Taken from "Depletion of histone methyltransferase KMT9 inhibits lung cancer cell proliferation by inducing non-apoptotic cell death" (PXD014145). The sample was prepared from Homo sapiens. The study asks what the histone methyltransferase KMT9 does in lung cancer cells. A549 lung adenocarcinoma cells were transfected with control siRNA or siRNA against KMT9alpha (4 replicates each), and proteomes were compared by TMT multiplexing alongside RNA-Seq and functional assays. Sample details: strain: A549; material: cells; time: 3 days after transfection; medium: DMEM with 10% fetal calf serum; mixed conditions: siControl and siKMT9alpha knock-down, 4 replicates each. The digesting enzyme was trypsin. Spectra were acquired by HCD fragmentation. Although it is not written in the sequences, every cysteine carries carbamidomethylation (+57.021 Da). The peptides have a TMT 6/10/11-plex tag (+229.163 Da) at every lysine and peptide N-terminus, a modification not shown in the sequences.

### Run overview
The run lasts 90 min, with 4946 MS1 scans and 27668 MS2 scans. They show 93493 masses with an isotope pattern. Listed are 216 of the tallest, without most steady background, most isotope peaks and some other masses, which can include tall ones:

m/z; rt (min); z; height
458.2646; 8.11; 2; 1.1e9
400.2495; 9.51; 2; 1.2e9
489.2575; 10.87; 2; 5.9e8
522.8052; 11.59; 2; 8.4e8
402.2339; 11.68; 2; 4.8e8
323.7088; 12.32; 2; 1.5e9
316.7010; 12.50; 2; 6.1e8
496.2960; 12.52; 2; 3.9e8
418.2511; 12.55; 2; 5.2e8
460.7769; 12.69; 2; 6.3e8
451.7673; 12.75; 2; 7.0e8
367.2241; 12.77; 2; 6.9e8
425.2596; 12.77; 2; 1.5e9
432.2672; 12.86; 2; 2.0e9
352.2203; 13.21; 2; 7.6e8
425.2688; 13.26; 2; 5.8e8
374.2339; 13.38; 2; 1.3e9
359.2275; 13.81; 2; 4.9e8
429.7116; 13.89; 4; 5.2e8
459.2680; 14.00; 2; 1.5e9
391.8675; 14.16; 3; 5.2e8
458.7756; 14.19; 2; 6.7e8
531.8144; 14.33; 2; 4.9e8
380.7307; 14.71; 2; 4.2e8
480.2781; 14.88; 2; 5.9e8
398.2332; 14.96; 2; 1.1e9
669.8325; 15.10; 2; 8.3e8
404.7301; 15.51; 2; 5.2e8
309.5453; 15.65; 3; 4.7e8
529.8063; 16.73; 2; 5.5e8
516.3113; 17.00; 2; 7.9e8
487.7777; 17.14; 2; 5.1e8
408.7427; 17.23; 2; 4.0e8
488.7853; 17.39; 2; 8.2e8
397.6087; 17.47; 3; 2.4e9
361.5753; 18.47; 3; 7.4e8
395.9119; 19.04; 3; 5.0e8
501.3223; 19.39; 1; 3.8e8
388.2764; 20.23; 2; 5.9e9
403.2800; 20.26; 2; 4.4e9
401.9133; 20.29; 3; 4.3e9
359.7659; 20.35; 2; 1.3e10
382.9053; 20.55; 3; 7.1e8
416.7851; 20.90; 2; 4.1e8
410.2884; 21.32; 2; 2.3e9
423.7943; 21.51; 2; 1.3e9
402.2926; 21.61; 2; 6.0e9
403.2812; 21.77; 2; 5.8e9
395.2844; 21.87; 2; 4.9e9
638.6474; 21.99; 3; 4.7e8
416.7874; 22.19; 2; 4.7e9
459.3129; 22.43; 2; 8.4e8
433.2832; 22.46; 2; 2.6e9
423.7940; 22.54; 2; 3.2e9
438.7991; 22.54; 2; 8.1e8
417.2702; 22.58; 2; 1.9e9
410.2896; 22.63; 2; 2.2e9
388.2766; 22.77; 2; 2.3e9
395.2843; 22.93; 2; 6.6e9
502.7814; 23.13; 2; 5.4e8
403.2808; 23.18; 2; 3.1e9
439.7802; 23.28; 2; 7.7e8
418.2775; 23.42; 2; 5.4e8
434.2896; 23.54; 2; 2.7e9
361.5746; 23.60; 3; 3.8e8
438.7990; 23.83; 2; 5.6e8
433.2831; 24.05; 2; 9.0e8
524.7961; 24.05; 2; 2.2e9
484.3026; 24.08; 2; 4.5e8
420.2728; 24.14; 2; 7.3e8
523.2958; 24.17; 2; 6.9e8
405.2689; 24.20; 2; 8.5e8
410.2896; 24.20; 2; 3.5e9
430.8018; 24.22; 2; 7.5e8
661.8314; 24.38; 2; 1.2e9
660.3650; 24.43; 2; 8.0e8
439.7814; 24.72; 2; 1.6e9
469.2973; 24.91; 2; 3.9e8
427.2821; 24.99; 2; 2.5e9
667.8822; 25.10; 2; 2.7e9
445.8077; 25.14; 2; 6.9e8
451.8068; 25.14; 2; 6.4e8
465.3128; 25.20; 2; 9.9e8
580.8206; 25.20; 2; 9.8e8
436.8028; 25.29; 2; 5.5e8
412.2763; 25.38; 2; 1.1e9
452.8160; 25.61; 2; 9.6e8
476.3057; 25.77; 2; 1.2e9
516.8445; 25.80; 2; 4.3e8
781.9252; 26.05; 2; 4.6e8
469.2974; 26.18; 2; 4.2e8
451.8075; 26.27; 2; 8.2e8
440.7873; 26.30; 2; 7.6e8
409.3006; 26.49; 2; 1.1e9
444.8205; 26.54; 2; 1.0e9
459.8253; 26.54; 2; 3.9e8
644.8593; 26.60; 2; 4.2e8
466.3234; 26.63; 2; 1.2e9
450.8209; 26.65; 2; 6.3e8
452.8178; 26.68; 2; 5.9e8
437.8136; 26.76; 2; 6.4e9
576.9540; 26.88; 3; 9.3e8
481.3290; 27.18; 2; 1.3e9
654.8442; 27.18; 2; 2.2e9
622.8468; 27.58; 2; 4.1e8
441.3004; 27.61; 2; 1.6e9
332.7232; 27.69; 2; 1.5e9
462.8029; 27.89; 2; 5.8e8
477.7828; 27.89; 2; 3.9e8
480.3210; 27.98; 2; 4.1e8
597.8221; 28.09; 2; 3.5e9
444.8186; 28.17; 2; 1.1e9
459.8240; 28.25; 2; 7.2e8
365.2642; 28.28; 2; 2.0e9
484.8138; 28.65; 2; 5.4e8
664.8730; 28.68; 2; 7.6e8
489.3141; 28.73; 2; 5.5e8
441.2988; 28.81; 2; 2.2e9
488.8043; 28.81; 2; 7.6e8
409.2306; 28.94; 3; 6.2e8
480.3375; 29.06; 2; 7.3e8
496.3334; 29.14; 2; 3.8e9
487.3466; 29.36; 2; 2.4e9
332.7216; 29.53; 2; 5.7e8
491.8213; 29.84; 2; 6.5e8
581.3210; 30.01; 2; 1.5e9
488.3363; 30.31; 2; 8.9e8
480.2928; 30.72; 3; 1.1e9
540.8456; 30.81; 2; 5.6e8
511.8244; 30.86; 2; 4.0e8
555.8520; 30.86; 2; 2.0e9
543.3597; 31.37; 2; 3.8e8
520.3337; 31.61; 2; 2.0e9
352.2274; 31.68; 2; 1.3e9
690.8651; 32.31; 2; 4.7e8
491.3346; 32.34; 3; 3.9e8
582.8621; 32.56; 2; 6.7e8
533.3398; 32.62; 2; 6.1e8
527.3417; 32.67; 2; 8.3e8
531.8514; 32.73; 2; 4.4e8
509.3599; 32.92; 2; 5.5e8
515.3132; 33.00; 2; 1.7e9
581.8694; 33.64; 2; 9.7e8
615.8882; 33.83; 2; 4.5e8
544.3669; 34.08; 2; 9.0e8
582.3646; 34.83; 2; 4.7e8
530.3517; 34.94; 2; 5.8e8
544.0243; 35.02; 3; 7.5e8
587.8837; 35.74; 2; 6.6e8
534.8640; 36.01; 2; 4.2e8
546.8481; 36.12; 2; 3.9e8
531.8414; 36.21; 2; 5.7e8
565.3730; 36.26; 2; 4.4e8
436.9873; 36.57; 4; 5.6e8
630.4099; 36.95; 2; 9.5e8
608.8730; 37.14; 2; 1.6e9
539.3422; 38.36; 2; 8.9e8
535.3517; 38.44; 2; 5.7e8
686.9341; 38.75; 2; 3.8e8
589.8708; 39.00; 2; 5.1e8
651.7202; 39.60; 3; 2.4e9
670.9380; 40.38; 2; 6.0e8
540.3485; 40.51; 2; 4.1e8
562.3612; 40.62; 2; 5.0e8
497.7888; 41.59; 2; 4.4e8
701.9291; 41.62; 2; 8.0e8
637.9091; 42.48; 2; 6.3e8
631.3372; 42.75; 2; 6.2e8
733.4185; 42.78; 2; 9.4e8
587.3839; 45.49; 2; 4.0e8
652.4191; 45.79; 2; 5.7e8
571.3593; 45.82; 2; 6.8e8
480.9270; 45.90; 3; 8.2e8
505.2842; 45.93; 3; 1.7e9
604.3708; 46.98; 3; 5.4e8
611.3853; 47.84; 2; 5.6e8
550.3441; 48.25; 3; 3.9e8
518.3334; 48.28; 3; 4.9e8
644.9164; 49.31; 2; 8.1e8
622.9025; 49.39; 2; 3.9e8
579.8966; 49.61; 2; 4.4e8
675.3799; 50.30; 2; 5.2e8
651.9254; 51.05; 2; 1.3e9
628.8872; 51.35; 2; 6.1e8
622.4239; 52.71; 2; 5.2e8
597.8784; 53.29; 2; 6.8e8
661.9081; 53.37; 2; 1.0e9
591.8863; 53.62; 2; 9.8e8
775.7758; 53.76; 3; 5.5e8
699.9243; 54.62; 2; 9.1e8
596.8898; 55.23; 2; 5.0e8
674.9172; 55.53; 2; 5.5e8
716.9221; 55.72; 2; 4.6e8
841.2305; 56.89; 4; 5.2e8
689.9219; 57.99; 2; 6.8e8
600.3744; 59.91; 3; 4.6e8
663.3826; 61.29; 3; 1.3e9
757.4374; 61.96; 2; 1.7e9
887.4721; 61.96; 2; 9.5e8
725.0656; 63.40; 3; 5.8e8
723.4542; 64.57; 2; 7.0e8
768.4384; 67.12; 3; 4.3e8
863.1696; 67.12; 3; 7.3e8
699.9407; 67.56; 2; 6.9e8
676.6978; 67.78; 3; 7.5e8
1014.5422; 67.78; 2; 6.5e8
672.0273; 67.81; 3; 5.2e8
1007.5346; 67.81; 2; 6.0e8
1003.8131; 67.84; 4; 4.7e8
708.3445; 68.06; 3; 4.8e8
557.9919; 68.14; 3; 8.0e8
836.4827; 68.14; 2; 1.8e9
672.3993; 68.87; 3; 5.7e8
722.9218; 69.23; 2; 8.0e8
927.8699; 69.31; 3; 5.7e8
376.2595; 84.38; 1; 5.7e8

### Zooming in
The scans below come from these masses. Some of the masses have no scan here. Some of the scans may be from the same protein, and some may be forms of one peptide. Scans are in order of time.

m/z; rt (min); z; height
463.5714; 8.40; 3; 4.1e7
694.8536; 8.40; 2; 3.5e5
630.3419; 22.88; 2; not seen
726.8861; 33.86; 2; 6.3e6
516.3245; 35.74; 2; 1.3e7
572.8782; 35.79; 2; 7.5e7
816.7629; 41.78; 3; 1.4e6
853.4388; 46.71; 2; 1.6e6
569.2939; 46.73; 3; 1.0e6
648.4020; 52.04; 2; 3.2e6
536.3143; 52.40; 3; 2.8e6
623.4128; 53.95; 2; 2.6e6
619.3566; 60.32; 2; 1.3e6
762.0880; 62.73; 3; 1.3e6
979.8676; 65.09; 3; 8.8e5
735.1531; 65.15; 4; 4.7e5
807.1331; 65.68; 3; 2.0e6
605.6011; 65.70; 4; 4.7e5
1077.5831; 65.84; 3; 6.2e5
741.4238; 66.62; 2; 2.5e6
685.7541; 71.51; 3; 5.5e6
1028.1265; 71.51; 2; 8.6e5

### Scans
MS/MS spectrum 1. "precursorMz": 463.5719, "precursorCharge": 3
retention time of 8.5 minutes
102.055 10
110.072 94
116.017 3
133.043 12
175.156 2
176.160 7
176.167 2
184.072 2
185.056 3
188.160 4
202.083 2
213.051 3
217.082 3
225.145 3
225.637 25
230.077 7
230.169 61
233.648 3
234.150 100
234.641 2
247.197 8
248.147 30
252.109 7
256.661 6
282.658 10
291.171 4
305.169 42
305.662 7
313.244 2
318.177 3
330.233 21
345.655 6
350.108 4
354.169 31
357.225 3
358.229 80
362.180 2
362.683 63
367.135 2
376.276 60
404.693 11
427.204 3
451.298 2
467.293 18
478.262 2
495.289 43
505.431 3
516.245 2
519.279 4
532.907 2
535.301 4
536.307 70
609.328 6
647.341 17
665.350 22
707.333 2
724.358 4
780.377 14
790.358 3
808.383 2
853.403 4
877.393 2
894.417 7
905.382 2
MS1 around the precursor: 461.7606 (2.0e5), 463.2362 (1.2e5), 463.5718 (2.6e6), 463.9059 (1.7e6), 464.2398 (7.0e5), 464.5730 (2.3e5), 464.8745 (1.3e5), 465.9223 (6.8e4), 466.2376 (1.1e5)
Proposed peptide: QHNDECK, confident
Protein: Flap endonuclease 1 (FEN1, P39748)
Labelled peaks:
  102.055 imm. E
  110.072 imm. H
  133.043 imm. C(cam)
  202.083 internal-ND-CO
  230.077 internal-ND
  230.169 intact tag
  248.147 b2²⁺
  252.109 internal-HN
  305.169 b3²⁺
  330.233 a1
  354.169 b4-NH3²⁺
  358.229 b1
  362.683 b4²⁺
  367.135 internal-HND
  376.276 y1
  427.204 b5²⁺
  467.293 a2
  478.262 b2-NH3
  495.289 b2
  516.245 y6²⁺
  519.279 y2-NH3
  536.307 y2
  609.328 b3
  647.341 y3-H2O
  665.350 y3
  707.333 b4-NH3
  724.358 b4
  780.377 y4
  853.403 b5
  877.393 y5-NH3
  894.417 y5

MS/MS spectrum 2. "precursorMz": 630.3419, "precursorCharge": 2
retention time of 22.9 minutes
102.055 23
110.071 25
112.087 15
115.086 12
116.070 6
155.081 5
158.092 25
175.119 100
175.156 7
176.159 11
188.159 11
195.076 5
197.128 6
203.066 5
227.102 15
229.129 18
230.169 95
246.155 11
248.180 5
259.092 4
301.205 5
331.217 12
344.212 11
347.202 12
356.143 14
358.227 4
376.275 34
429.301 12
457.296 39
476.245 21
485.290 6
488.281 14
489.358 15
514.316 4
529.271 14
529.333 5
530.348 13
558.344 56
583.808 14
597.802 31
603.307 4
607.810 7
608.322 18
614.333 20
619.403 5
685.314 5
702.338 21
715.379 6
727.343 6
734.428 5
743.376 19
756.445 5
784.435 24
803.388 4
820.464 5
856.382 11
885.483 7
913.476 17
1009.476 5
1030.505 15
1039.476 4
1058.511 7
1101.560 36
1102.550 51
Proposed peptide: GGLTPEETAR, confident
Protein: Octanoyl-[acyl-carrier-protein]:protein N-octanoyltransferase LIPT2, mitochondrial (LIPT2, A6NK58)
Labelled peaks:
  102.055 imm. E
  112.087 imm. R-NH3
  158.092 y1-NH3
  175.119 y1
  229.129 y2-NH3
  230.169 intact tag
  246.155 y2
  344.212 b2
  347.202 y3
  356.143 internal-PEE
  429.301 a3
  457.296 b3
  476.245 y4
  530.348 a4
  558.344 b4
  685.314 y6-NH3
  702.338 y6
  756.445 a6
  784.435 b6
  803.388 y7
  885.483 a7
  913.476 b7

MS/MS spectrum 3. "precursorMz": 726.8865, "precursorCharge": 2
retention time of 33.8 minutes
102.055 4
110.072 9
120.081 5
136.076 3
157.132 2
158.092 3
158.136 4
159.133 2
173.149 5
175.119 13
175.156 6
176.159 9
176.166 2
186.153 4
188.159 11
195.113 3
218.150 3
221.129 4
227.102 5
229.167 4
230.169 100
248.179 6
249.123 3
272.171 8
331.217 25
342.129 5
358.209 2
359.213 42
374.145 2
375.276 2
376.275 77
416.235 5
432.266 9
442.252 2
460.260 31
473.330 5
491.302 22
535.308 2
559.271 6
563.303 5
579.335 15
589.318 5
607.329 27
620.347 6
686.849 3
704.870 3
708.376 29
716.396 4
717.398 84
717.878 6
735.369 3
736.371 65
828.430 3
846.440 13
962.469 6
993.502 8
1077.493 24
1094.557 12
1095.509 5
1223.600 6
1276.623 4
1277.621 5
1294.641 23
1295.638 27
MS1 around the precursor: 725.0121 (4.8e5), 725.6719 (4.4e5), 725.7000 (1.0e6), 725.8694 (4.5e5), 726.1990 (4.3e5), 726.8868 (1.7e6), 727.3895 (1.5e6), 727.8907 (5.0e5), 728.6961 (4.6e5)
Proposed peptide: ETFEPEDK, confident
Protein: DNA-directed RNA polymerase I subunit RPA34 (POLR1G, O15446)
Labelled peaks:
  102.055 imm. E
  120.081 imm. F
  221.129 internal-TF-CO
  227.102 internal-EP
  230.169 intact tag
  249.123 internal-TF
  331.217 a1
  342.129 internal-PED
  359.213 b1
  376.275 y1
  432.266 a2
  442.252 b2-H2O
  460.260 b2
  491.302 y2
  579.335 a3
  589.318 b3-H2O
  607.329 b3
  620.347 y3
  708.376 a4
  717.398 y4
  717.878 precursor-H2O²⁺
  736.371 b4
  828.430 y5-H2O
  846.440 y5
  962.469 b6
  993.502 y6
  1077.493 b7
  1094.557 y7

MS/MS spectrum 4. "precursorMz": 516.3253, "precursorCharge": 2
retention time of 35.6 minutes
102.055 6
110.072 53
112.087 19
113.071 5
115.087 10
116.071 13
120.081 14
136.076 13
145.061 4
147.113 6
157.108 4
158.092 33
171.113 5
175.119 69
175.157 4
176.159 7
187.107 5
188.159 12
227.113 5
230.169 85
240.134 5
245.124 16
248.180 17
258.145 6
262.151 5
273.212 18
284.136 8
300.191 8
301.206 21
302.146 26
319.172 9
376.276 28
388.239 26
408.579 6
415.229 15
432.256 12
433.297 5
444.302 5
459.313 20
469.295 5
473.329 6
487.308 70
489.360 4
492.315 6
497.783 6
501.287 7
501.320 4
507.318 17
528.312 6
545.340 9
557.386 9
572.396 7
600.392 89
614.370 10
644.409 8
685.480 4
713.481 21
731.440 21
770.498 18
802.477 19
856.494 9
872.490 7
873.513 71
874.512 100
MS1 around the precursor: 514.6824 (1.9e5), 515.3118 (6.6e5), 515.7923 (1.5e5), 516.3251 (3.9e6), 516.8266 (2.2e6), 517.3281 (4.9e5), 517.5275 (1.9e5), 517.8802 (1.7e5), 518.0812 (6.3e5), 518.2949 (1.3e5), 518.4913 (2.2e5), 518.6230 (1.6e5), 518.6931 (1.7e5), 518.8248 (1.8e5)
Proposed peptide: ASVLLGSR, confident
Protein: Nuclear pore complex protein Nup93 (NUP93, Q8N1F7)
Labelled peaks:
  112.087 imm. R-NH3
  145.061 internal-GS
  157.108 y1-H2O
  158.092 y1-NH3
  171.113 internal-LG
  175.119 y1
  187.107 internal-SV
  230.169 intact tag
  240.134 internal-LGS-H2O
  245.124 y2-NH3
  258.145 internal-LGS
  262.151 y2
  273.212 a1
  300.191 internal-SVL
  301.206 b1
  302.146 y3-NH3
  319.172 y3
  388.239 b2
  415.229 y4-NH3
  432.256 y4
  459.313 a3
  469.295 b3-H2O
  487.308 b3
  507.318 precursor-H2O²⁺
  528.312 y5-NH3
  545.340 y5
  572.396 a4
  600.392 b4
  644.409 y6
  685.480 a5
  713.481 b5
  731.440 y7
  770.498 b6

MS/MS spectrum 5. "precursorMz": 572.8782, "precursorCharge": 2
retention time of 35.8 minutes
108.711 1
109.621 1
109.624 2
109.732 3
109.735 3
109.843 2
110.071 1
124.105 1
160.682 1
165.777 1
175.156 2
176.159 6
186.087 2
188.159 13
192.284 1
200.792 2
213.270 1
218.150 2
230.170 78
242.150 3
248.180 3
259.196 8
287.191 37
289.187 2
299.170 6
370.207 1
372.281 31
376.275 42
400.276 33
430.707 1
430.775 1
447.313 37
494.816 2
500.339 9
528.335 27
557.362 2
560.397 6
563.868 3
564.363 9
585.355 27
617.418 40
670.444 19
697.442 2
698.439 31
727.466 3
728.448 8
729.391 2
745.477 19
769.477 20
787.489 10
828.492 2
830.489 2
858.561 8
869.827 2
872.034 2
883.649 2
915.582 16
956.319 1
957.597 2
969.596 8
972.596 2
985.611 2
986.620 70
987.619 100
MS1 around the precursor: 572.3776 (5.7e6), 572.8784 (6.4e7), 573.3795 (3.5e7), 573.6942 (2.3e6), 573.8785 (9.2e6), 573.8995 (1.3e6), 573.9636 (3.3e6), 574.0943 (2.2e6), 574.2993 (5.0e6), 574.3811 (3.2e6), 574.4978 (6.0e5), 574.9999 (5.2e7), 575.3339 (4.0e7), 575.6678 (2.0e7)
Proposed peptide: GIQGLAK, confident
Protein: Flap endonuclease 1 (FEN1, P39748)
Labelled peaks:
  186.087 internal-QG
  230.170 intact tag
  242.150 internal-IQ
  259.196 a1
  287.191 b1
  299.170 internal-IQG
  370.207 internal-QGLA
  372.281 a2
  376.275 y1
  400.276 b2
  447.313 y2
  500.339 a3
  528.335 b3
  557.362 a4
  560.397 y3
  563.868 precursor-H2O²⁺
  564.363 precursor-NH3²⁺
  585.355 b4
  617.418 y4
  670.444 a5
  698.439 b5
  728.448 y5-NH3
  745.477 y5
  769.477 b6
  858.561 y6

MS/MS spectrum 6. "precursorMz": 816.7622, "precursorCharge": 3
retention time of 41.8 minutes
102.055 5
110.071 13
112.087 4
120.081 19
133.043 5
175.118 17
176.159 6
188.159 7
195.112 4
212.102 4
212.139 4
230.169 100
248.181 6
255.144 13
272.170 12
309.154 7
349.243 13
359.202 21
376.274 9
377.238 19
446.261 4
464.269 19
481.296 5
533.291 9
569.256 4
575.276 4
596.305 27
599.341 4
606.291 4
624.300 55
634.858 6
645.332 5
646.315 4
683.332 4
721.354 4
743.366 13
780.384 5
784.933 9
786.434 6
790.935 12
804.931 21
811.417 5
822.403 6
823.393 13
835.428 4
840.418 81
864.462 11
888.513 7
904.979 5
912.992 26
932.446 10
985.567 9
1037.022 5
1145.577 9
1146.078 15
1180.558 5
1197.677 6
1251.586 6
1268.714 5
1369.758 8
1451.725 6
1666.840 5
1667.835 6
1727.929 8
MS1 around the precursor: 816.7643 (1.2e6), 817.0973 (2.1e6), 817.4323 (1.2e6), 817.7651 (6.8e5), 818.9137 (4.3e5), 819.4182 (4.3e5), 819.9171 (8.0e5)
Proposed peptide: FSCPPNFTAKPPASESPR, confident
Protein: DNA-directed RNA polymerase I subunit RPA34 (POLR1G, O15446)
Labelled peaks:
  102.055 imm. E
  112.087 imm. R-NH3
  120.081 imm. F
  133.043 imm. C(cam)
  175.118 y1
  195.112 internal-PP
  212.102 internal-PN
  230.169 intact tag
  255.144 y2-NH3
  272.170 y2
  309.154 internal-PPN
  349.243 a1
  359.202 y3
  377.238 b1
  446.261 b2-H2O
  464.269 b2
  569.256 internal-PPASES
  575.276 y5
  596.305 a3
  599.341 y9²⁺
  606.291 b3-H2O
  624.300 b3
  634.858 y10²⁺
  646.315 y6
  721.354 b4
  743.366 y7
  804.931 b10²⁺
  822.403 y8-H2O
  823.393 y8-NH3
  840.418 y8
  864.462 y14²⁺
  888.513 internal-PNFTAK
  912.992 y15²⁺
  932.446 b6
  1037.022 b15-NH3²⁺
  1180.558 b8
  1197.677 y9
  1268.714 y10
  1369.758 y11
  1727.929 y14

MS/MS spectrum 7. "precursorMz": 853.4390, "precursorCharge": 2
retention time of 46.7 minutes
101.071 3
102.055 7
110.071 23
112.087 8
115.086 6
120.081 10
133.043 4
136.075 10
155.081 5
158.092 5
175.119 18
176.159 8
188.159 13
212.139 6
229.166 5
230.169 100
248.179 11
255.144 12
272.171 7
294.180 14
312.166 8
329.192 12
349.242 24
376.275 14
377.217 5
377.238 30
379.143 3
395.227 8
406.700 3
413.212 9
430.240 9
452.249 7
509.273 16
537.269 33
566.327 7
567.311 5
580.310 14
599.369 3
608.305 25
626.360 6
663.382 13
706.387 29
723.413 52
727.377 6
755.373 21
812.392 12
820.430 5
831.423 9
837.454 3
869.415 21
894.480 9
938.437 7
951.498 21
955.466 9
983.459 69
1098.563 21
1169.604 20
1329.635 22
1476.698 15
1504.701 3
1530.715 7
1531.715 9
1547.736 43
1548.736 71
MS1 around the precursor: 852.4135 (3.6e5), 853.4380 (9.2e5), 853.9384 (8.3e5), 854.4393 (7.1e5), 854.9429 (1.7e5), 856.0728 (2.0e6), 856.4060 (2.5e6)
Proposed peptide: FCAFGGNPPVTGPR, confident
Protein: DNA-directed RNA polymerase I subunit RPA34 (POLR1G, O15446)
Labelled peaks:
  112.087 imm. R-NH3
  120.081 imm. F
  133.043 imm. C(cam)
  155.081 internal-GP
  158.092 y1-NH3
  175.119 y1
  230.169 intact tag
  255.144 y2-NH3
  272.171 y2
  294.180 internal-PPV
  312.166 y3-NH3
  329.192 y3
  349.242 a1
  377.238 b1
  379.143 internal-CAF
  395.227 internal-PPVT
  413.212 y4-NH3
  430.240 y4
  452.249 internal-PPVTG
  509.273 a2
  537.269 b2
  580.310 a3
  608.305 b3
  626.360 y6
  706.387 y7-NH3
  723.413 y7
  727.377 a4
  755.373 b4
  812.392 b5
  820.430 y8-NH3
  837.454 y8
  869.415 b6
  894.480 y9
  951.498 y10
  955.466 a7
  983.459 b7
  1098.563 y11
  1169.604 y12
  1329.635 y13

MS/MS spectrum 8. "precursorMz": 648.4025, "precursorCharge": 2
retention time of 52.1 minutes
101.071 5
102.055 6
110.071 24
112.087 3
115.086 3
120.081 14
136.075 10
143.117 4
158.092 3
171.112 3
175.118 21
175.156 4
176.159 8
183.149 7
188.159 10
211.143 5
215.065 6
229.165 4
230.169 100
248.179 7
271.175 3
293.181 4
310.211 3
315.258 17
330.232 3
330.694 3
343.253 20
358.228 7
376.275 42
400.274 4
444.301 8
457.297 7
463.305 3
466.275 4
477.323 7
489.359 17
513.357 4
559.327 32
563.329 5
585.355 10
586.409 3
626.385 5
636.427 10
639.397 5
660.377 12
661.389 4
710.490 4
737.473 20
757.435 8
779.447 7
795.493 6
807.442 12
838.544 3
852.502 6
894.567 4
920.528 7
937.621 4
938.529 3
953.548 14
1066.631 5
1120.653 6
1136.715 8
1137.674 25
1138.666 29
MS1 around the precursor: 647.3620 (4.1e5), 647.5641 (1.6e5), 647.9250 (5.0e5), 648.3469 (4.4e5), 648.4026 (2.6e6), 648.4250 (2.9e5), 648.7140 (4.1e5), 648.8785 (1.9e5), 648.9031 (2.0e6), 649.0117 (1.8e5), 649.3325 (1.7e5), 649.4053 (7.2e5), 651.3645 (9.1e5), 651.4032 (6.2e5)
Proposed peptide: LTDTFLK, confident
Protein: Trafficking protein particle complex subunit 13 (TRAPPC13, A5PLN9)
Labelled peaks:
  120.081 imm. F
  230.169 intact tag
  315.258 a1
  343.253 b1
  376.275 y1
  444.301 b2
  489.359 y2
  559.327 b3
  636.427 y3
  639.397 precursor-H2O²⁺
  660.377 b4
  737.473 y4
  779.447 a5
  807.442 b5
  852.502 y5
  920.528 b6
  953.548 y6

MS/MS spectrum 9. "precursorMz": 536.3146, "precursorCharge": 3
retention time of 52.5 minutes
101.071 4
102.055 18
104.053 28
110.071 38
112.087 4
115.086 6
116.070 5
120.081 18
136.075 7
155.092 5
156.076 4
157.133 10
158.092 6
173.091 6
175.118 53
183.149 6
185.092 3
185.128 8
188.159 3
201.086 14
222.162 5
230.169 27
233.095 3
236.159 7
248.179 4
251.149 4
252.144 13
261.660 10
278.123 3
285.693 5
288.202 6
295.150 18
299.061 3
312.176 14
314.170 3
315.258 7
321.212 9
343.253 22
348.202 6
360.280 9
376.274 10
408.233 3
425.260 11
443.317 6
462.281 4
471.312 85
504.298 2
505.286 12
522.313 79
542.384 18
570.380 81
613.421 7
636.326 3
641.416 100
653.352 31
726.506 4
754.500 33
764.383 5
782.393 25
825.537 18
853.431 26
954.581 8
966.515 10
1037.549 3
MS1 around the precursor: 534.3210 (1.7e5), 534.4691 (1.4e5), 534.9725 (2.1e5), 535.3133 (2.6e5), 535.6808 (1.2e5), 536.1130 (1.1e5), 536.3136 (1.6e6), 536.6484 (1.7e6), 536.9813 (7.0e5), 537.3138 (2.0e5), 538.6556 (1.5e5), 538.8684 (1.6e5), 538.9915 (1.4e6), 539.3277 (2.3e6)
Proposed peptide: LQVALAEMPLHR, confident
Protein: Putative GTP-binding protein 6 (GTPBP6, O43824)
Labelled peaks:
  101.071 imm. Q
  102.055 imm. E
  104.053 imm. M
  110.071 imm. H
  112.087 imm. R-NH3
  157.133 internal-AL-CO
  158.092 y1-NH3
  173.091 internal-AE-CO
  175.118 y1
  185.128 internal-AL
  201.086 internal-AE
  230.169 intact tag
  251.149 internal-LH
  261.660 y4²⁺
  295.150 y2-NH3
  312.176 y2
  314.170 internal-LAE
  315.258 a1
  343.253 b1
  348.202 internal-PLH
  408.233 y3-NH3
  425.260 y3
  443.317 a2
  471.312 b2
  505.286 y4-NH3
  522.313 y4
  542.384 a3
  570.380 b3
  613.421 a4
  636.326 y5-NH3
  641.416 b4
  653.352 y5
  726.506 a5
  754.500 b5
  764.383 y6-H2O
  782.393 y6
  825.537 b6
  853.431 y7
  954.581 b7
  966.515 y8
  1037.549 y9

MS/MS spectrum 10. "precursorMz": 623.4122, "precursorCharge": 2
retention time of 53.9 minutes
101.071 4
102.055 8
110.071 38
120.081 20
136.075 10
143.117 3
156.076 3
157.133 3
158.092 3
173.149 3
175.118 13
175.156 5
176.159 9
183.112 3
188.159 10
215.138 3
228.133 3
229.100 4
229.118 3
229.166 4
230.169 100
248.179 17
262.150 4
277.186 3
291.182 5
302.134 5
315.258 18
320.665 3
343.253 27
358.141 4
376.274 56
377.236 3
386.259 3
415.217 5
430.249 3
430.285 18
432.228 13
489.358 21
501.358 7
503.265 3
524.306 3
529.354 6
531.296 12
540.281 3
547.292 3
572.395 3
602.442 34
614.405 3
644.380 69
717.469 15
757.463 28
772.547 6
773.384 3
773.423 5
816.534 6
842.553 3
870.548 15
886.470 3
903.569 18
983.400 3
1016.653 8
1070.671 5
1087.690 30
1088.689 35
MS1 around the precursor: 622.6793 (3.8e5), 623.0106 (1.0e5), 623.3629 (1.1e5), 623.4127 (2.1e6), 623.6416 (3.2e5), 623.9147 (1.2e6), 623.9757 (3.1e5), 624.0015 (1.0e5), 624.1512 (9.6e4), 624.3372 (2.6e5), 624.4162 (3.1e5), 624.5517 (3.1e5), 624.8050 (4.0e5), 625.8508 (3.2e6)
Proposed peptide: LSVDLIK, confident
Protein: Dual specificity tyrosine-phosphorylation-regulated kinase 1A (DYRK1A, Q13627) (or a close relative)
Labelled peaks:
  229.118 internal-DL
  230.169 intact tag
  302.134 internal-SVD
  315.258 a1
  343.253 b1
  376.274 y1
  415.217 internal-SVDL
  430.285 b2
  489.358 y2
  501.358 a3
  529.354 b3
  602.442 y3
  614.405 precursor-H2O²⁺
  644.380 b4
  717.469 y4
  757.463 b5
  816.534 y5
  842.553 a6
  870.548 b6
  903.569 y6

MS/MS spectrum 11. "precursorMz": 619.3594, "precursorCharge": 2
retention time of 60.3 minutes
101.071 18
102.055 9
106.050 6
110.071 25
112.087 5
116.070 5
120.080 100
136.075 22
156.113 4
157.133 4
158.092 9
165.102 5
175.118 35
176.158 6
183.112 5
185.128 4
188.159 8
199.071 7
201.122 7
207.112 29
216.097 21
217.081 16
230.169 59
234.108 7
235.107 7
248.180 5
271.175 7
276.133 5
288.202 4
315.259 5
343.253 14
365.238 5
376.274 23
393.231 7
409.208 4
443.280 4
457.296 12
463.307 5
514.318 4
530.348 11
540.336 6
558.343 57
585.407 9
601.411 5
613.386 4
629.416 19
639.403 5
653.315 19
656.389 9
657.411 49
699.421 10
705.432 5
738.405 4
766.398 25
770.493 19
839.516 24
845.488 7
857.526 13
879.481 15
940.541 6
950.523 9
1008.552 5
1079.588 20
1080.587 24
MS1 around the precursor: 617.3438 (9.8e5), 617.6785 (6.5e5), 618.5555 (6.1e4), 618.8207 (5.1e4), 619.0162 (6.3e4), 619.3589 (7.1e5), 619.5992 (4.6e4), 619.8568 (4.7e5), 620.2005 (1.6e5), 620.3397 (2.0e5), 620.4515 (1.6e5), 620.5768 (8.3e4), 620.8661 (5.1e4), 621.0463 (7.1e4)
Proposed peptide: YMELLALR, probable
Protein: Myotubularin (MTM1, Q13496)
Labelled peaks:
  102.055 imm. E
  112.087 imm. R-NH3
  136.075 imm. Y
  158.092 y1-NH3
  175.118 y1
  230.169 intact tag
  271.175 y2-NH3
  288.202 y2
  365.238 a1
  393.231 b1
  585.407 y5
  653.315 b3
  738.405 a4
  766.398 b4
  845.488 y7
  879.481 b5
  950.523 b6
Probably mixed in: INTVISFQS, charge 2, m/z 619.35; its peaks: y1 106.050, y2 234.108, b2 457.296, b3 558.343, b4 657.411, b5 770.493, b6 857.526

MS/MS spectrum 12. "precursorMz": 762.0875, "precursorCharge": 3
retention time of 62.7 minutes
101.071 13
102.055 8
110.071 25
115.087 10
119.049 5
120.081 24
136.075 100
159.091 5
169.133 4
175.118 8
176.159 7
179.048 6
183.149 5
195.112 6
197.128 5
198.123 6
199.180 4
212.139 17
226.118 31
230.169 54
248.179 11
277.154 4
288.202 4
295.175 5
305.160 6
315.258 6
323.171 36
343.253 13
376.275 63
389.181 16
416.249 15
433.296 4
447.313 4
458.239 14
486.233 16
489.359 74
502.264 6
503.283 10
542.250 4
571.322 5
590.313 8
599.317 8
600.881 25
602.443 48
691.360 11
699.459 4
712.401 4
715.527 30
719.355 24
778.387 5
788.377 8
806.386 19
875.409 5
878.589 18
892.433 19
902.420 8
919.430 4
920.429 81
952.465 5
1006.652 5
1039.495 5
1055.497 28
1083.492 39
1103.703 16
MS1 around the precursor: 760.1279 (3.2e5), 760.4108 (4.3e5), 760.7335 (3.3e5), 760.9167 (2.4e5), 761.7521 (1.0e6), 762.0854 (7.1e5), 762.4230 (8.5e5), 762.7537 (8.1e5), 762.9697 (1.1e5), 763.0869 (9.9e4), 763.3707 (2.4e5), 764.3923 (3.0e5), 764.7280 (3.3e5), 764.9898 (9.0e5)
Proposed peptide: WSSESNYPPQYLILK at M+1, confident
Protein: Muskelin (MKLN1, Q9UL63)
Labelled peaks:
  101.071 imm. Q
  102.055 imm. E
  136.075 imm. Y
  159.091 imm. W
  195.112 internal-PP
  198.123 internal-PQ-CO
  226.118 internal-PQ
  230.169 intact tag
  277.154 internal-YL
  323.171 internal-PPQ
  376.275 y1
  389.181 internal-PQY
  416.249 b1
  486.233 internal-YPPQ
  489.359 y2
  502.264 internal-PQYL
  503.283 b2
  590.313 b3
  599.317 internal-PPQYL
  600.881 y8²⁺
  602.443 y3
  691.360 a4
  712.401 internal-PPQYLI
  715.527 y4
  719.355 b4
  778.387 a5
  788.377 b5-H2O
  806.386 b5
  878.589 y5
  892.433 a6
  902.420 b6-H2O
  920.429 b6
  1006.652 y6
  1055.497 a7
  1083.492 b7
  1103.703 y7

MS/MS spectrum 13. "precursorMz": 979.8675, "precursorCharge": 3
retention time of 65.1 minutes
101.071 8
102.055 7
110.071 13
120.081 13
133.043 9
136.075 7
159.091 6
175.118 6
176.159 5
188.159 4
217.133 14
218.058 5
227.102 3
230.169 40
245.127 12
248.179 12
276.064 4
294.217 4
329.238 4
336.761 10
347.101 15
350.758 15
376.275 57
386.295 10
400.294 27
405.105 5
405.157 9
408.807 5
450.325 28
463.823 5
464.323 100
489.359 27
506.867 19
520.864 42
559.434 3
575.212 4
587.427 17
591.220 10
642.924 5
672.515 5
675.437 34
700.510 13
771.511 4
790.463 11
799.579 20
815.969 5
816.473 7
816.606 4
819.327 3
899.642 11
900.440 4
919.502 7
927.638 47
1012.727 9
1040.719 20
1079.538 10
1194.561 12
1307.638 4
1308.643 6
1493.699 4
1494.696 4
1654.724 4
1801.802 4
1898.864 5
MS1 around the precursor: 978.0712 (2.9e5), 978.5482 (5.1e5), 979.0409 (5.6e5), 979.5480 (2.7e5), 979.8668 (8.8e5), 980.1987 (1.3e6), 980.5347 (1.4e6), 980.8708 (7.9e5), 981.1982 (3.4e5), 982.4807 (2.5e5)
Proposed peptide: KIVQIPFCGEIDCEDWIK, confident
Protein: Bifunctional glutamate/proline--tRNA ligase (EPRS1, P07814)
Labelled peaks:
  101.071 imm. Q
  102.055 imm. E
  120.081 imm. F
  133.043 imm. C(cam)
  159.091 imm. W
  217.133 internal-PF-CO
  218.058 internal-CG
  230.169 intact tag
  245.127 internal-PF
  276.064 internal-DC
  294.217 b1²⁺
  347.101 internal-CGE
  350.758 b2²⁺
  376.275 y1
  400.294 b3²⁺
  405.105 internal-DCE
  405.157 internal-PFC
  464.323 b4²⁺
  489.359 y2
  520.864 b5²⁺
  559.434 a1
  587.427 b1
  591.220 internal-PFCGE
  642.924 b7²⁺
  672.515 a2
  675.437 y3
  700.510 b2
  790.463 y4
  799.579 b3
  815.969 b10²⁺
  816.473 b10²⁺ M+1
  899.642 a4
  919.502 y5
  927.638 b4
  1012.727 a5
  1040.719 b5
  1079.538 y6
  1194.561 y7
  1307.638 y8
  1308.643 y8 M+1
  1493.699 y10
  1494.696 y10 M+1

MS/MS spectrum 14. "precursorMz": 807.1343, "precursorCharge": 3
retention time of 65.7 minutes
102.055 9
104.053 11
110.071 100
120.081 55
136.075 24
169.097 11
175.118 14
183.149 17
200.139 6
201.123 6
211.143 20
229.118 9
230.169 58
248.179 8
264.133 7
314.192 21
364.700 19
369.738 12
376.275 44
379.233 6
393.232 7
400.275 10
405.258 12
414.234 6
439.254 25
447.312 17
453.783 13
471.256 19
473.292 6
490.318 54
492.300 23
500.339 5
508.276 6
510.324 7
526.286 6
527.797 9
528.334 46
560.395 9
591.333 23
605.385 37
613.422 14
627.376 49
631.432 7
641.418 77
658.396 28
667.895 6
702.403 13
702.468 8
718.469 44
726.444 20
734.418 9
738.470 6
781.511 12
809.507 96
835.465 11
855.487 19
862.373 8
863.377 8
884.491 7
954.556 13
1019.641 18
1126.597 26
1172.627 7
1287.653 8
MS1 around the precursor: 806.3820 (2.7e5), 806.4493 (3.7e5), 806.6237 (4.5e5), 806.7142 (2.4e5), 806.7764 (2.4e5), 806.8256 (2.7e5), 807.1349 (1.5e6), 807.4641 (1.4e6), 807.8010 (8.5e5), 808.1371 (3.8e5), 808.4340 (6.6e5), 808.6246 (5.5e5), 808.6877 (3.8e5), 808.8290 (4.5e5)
Proposed peptide: GLQLPAPLLDSMVEVHNK, confident
Protein: Putative GTP-binding protein 6 (GTPBP6, O43824)
Labelled peaks:
  102.055 imm. E
  104.053 imm. M
  110.071 imm. H
  169.097 internal-PA
  183.149 internal-LP-CO
  201.123 internal-LD-CO
  211.143 internal-LP
  229.118 internal-LD
  230.169 intact tag
  314.192 y3²⁺
  376.275 y1
  379.233 internal-LPAP
  400.275 b2
  439.254 internal-PLLD
  473.292 y2-NH3
  490.318 y2
  500.339 a3
  510.324 b3-H2O
  526.286 internal-PLLDS
  528.334 b3
  613.422 a4
  627.376 y3
  641.418 b4
  726.444 y4
  738.470 b5
  781.511 a6
  809.507 b6
  855.487 y5
  954.556 y6
  1019.641 b8
  1172.627 y8
  1287.653 y9
Probably mixed in: YVIIPTTFEPGHTGEFLLR, charge 3, m/z 807.11; its peaks: y1 175.118, b2 492.300, b3 605.385, b4 718.469, y6 734.418, y7 835.465, y10 1126.597

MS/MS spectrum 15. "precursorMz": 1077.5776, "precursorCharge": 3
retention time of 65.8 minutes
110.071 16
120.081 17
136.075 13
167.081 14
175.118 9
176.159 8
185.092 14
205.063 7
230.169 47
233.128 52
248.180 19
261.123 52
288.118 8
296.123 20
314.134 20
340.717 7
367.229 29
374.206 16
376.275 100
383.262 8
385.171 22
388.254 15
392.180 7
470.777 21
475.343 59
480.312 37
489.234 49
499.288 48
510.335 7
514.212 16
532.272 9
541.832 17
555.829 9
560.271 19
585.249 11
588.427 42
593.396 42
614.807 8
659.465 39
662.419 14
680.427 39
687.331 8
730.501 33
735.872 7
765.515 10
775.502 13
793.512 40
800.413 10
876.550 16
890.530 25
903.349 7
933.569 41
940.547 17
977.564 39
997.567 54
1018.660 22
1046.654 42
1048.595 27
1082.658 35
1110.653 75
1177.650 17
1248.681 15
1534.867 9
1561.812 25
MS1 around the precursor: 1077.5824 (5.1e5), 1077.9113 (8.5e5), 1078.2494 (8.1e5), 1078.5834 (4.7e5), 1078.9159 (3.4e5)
Proposed peptide: HLLSLM[Oxidation]GIPYLDAPSEAEASCAALVK, confident
Protein: Flap endonuclease 1 (FEN1, P39748)
Labelled peaks:
  110.071 imm. H
  136.075 imm. Y
  167.081 internal-PS-H2O
  185.092 internal-PS
  205.063 internal-M[Oxidation]G
  230.169 intact tag
  233.128 internal-PY-CO
  261.123 internal-PY
  288.118 internal-SEA
  296.123 internal-PSE-H2O
  314.134 internal-PSE
  340.717 b4²⁺
  367.229 b1
  374.206 internal-IPY
  376.275 y1
  385.171 internal-APSE
  388.254 b5-H2O²⁺
  392.180 internal-YLD
  470.777 b6²⁺
  475.343 y2
  480.312 b2
  489.234 internal-PYLD
  499.288 b7²⁺
  514.212 internal-PSEAE
  555.829 b8²⁺
  560.271 internal-PYLDA
  585.249 internal-PSEAEA
  588.427 y3
  593.396 b3
  659.465 y4
  662.419 b4-H2O
  680.427 b4
  730.501 y5
  765.515 a5
  775.502 b5-H2O
  793.512 b5
  876.550 b6-CH4SO
  890.530 y6
  933.569 b7-CH4SO
  940.547 b6
  977.564 y7
  997.567 b7
  1046.654 b8-CH4SO
  1048.595 y8
  1082.658 a8
  1110.653 b8
  1177.650 y9
  1248.681 y10
  1561.812 y13

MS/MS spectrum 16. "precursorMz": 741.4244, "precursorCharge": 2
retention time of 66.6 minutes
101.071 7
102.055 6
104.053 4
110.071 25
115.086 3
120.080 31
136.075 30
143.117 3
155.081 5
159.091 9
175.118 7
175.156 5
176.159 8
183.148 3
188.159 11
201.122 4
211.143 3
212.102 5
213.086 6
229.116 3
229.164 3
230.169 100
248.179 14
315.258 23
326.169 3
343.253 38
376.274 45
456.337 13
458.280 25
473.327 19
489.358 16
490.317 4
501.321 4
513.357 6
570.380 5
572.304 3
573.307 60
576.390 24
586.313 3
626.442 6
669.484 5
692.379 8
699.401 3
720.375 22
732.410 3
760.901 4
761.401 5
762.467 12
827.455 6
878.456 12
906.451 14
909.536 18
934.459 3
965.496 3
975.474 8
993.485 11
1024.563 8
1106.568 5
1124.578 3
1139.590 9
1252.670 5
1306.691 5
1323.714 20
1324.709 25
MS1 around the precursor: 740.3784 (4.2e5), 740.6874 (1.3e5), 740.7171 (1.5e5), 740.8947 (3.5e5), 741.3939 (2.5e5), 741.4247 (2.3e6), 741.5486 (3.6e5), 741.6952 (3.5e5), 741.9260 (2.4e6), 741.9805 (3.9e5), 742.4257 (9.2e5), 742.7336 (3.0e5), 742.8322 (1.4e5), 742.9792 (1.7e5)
Proposed peptide: LDDFWSLK, confident
Protein: Muskelin (MKLN1, Q9UL63)
Labelled peaks:
  120.080 imm. F
  159.091 imm. W
  201.122 internal-SL
  230.169 intact tag
  315.258 a1
  343.253 b1
  376.274 y1
  458.280 b2
  489.358 y2
  573.307 b3
  576.390 y3
  692.379 a4
  720.375 b4
  732.410 precursor-H2O²⁺
  762.467 y4
  878.456 a5
  906.451 b5
  909.536 y5
  965.496 a6
  975.474 b6-H2O
  993.485 b6
  1024.563 y6
  1106.568 b7
  1139.590 y7

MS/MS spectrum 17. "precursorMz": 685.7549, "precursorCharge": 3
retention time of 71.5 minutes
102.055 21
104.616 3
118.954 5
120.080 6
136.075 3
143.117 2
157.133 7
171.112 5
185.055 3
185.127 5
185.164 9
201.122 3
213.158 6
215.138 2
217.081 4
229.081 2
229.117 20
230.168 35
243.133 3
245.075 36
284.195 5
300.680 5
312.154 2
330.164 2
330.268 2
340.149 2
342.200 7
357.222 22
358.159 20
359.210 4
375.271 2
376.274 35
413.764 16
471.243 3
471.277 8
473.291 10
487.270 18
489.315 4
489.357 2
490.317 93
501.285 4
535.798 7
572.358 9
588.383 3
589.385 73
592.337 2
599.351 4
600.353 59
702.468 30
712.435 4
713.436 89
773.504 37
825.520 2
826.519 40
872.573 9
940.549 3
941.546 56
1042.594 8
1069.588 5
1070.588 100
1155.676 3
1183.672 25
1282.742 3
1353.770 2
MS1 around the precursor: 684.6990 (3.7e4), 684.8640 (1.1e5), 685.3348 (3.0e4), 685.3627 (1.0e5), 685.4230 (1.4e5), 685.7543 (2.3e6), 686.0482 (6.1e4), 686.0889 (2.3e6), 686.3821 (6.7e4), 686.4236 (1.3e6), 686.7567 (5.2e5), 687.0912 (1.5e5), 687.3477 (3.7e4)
Proposed peptide: EQLLLDELVALVNK, confident
Protein: EH domain-binding protein 1 (EHBP1, Q8NDI1)
Labelled peaks:
  102.055 imm. E
  143.117 internal-VA-CO
  157.133 internal-AL-CO
  171.112 internal-VA
  185.127 internal-AL
  185.164 internal-LV-CO
  201.122 internal-LD-CO
  213.158 internal-LV
  215.138 internal-EL-CO
  217.081 internal-DE-CO
  229.117 internal-LD
  230.168 intact tag
  243.133 internal-EL
  245.075 internal-DE
  284.195 internal-LVA
  340.149 internal-LDE-H2O
  342.200 internal-LLD
  358.159 internal-LDE
  359.210 b1
  376.274 y1
  471.243 internal-LLDE
  473.291 y2-NH3
  487.270 b2
  490.317 y2
  572.358 a3
  589.385 y3
  600.353 b3
  702.468 y4
  713.436 b4
  773.504 y5
  826.519 b5
  872.573 y6
  941.546 b6
  1042.594 a7
  1070.588 b7
  1155.676 a8
  1183.672 b8
  1282.742 b9
  1353.770 b10

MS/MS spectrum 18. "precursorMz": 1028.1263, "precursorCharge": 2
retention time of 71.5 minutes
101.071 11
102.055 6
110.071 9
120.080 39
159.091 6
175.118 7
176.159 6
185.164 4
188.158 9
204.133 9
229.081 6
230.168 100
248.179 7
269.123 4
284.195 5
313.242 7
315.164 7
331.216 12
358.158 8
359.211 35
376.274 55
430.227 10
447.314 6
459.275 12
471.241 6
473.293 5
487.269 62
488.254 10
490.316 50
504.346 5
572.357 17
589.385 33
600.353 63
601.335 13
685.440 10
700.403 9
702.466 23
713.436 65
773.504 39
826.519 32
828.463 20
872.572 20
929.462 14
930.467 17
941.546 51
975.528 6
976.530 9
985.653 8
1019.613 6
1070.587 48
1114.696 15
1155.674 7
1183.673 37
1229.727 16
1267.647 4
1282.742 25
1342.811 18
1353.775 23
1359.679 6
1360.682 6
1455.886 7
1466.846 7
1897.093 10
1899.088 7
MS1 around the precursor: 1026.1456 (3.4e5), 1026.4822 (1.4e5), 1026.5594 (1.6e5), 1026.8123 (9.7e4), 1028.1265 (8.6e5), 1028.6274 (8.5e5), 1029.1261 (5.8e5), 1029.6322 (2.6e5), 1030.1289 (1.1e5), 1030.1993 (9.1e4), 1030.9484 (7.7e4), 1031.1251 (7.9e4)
Same neutral mass as scan 17, in a different charge state and at about the same time. Recurring here: that scan's b9, b10, y1, y2, y3, y4, y5 and y6.
Proposed peptide: EQLLLDELVALVNK, confident
Protein: EH domain-binding protein 1 (EHBP1, Q8NDI1)
Labelled peaks:
  101.071 imm. Q
  102.055 imm. E
  230.168 intact tag
  284.195 internal-LVA
  331.216 a1
  358.158 internal-LDE
  359.211 b1
  376.274 y1
  459.275 a2
  471.241 internal-LLDE
  473.293 y2-NH3
  487.269 b2
  490.316 y2
  572.357 a3
  589.385 y3
  600.353 b3
  685.440 y4-NH3
  702.466 y4
  713.436 b4
  773.504 y5
  826.519 b5
  872.572 y6
  941.546 b6
  985.653 y7
  1019.613 precursor-NH3²⁺
  1070.587 b7
  1114.696 y8
  1155.674 a8
  1183.673 b8
  1229.727 y9
  1282.742 b9
  1342.811 y10
  1353.775 b10
  1455.886 y11

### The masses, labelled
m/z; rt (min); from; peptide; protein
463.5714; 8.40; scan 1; QHNDECK; FEN1
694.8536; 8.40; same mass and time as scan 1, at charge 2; QHNDECK; FEN1
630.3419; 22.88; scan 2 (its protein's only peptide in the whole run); GGLTPEETAR; LIPT2 (rests on one peptide)
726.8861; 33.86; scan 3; ETFEPEDK; POLR1G
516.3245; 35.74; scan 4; ASVLLGSR; NUP93
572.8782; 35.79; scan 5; GIQGLAK; FEN1
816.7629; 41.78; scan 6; FSCPPNFTAKPPASESPR; POLR1G
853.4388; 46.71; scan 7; FCAFGGNPPVTGPR; POLR1G
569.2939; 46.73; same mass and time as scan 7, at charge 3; FCAFGGNPPVTGPR; POLR1G
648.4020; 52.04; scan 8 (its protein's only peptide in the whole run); LTDTFLK; TRAPPC13 (rests on one peptide)
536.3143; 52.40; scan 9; LQVALAEMPLHR; GTPBP6
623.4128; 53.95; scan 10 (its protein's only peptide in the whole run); LSVDLIK; DYRK1A (or a close relative) (rests on one peptide)
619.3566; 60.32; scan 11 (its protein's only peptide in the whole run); YMELLALR; MTM1 (rests on one peptide)
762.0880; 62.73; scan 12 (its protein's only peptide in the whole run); WSSESNYPPQYLILK at M+1; MKLN1 (rests on one peptide)
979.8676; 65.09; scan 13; KIVQIPFCGEIDCEDWIK; EPRS1
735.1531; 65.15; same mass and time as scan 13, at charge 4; KIVQIPFCGEIDCEDWIK; EPRS1
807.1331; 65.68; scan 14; GLQLPAPLLDSMVEVHNK; GTPBP6
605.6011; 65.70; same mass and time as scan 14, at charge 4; GLQLPAPLLDSMVEVHNK; GTPBP6
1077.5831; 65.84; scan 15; HLLSLM[Oxidation]GIPYLDAPSEAEASCAALVK; FEN1
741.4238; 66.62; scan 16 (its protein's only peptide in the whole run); LDDFWSLK; MKLN1 (rests on one peptide)
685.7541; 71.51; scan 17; EQLLLDELVALVNK; EHBP1
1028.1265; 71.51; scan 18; EQLLLDELVALVNK; EHBP1

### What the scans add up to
- Scans 1, 5 and 15: 3 peptides of Flap endonuclease 1 (FEN1, P39748). These scans cover residues 2-8 and 136-168 of its 380 residues.
- Scans 3, 6 and 7: 3 peptides of DNA-directed RNA polymerase I subunit RPA34 (POLR1G, O15446). These scans cover residues 12-29, 149-162 and 260-267 of its 510 residues.
- Scans 9 and 14: 2 peptides of Putative GTP-binding protein 6 (GTPBP6, O43824). These scans cover residues 219-230 and 402-419 of its 516 residues.
- Scans 12 and 16: 2 peptides of Muskelin (MKLN1, Q9UL63). These scans cover residues 47-61 and 615-622 of its 735 residues.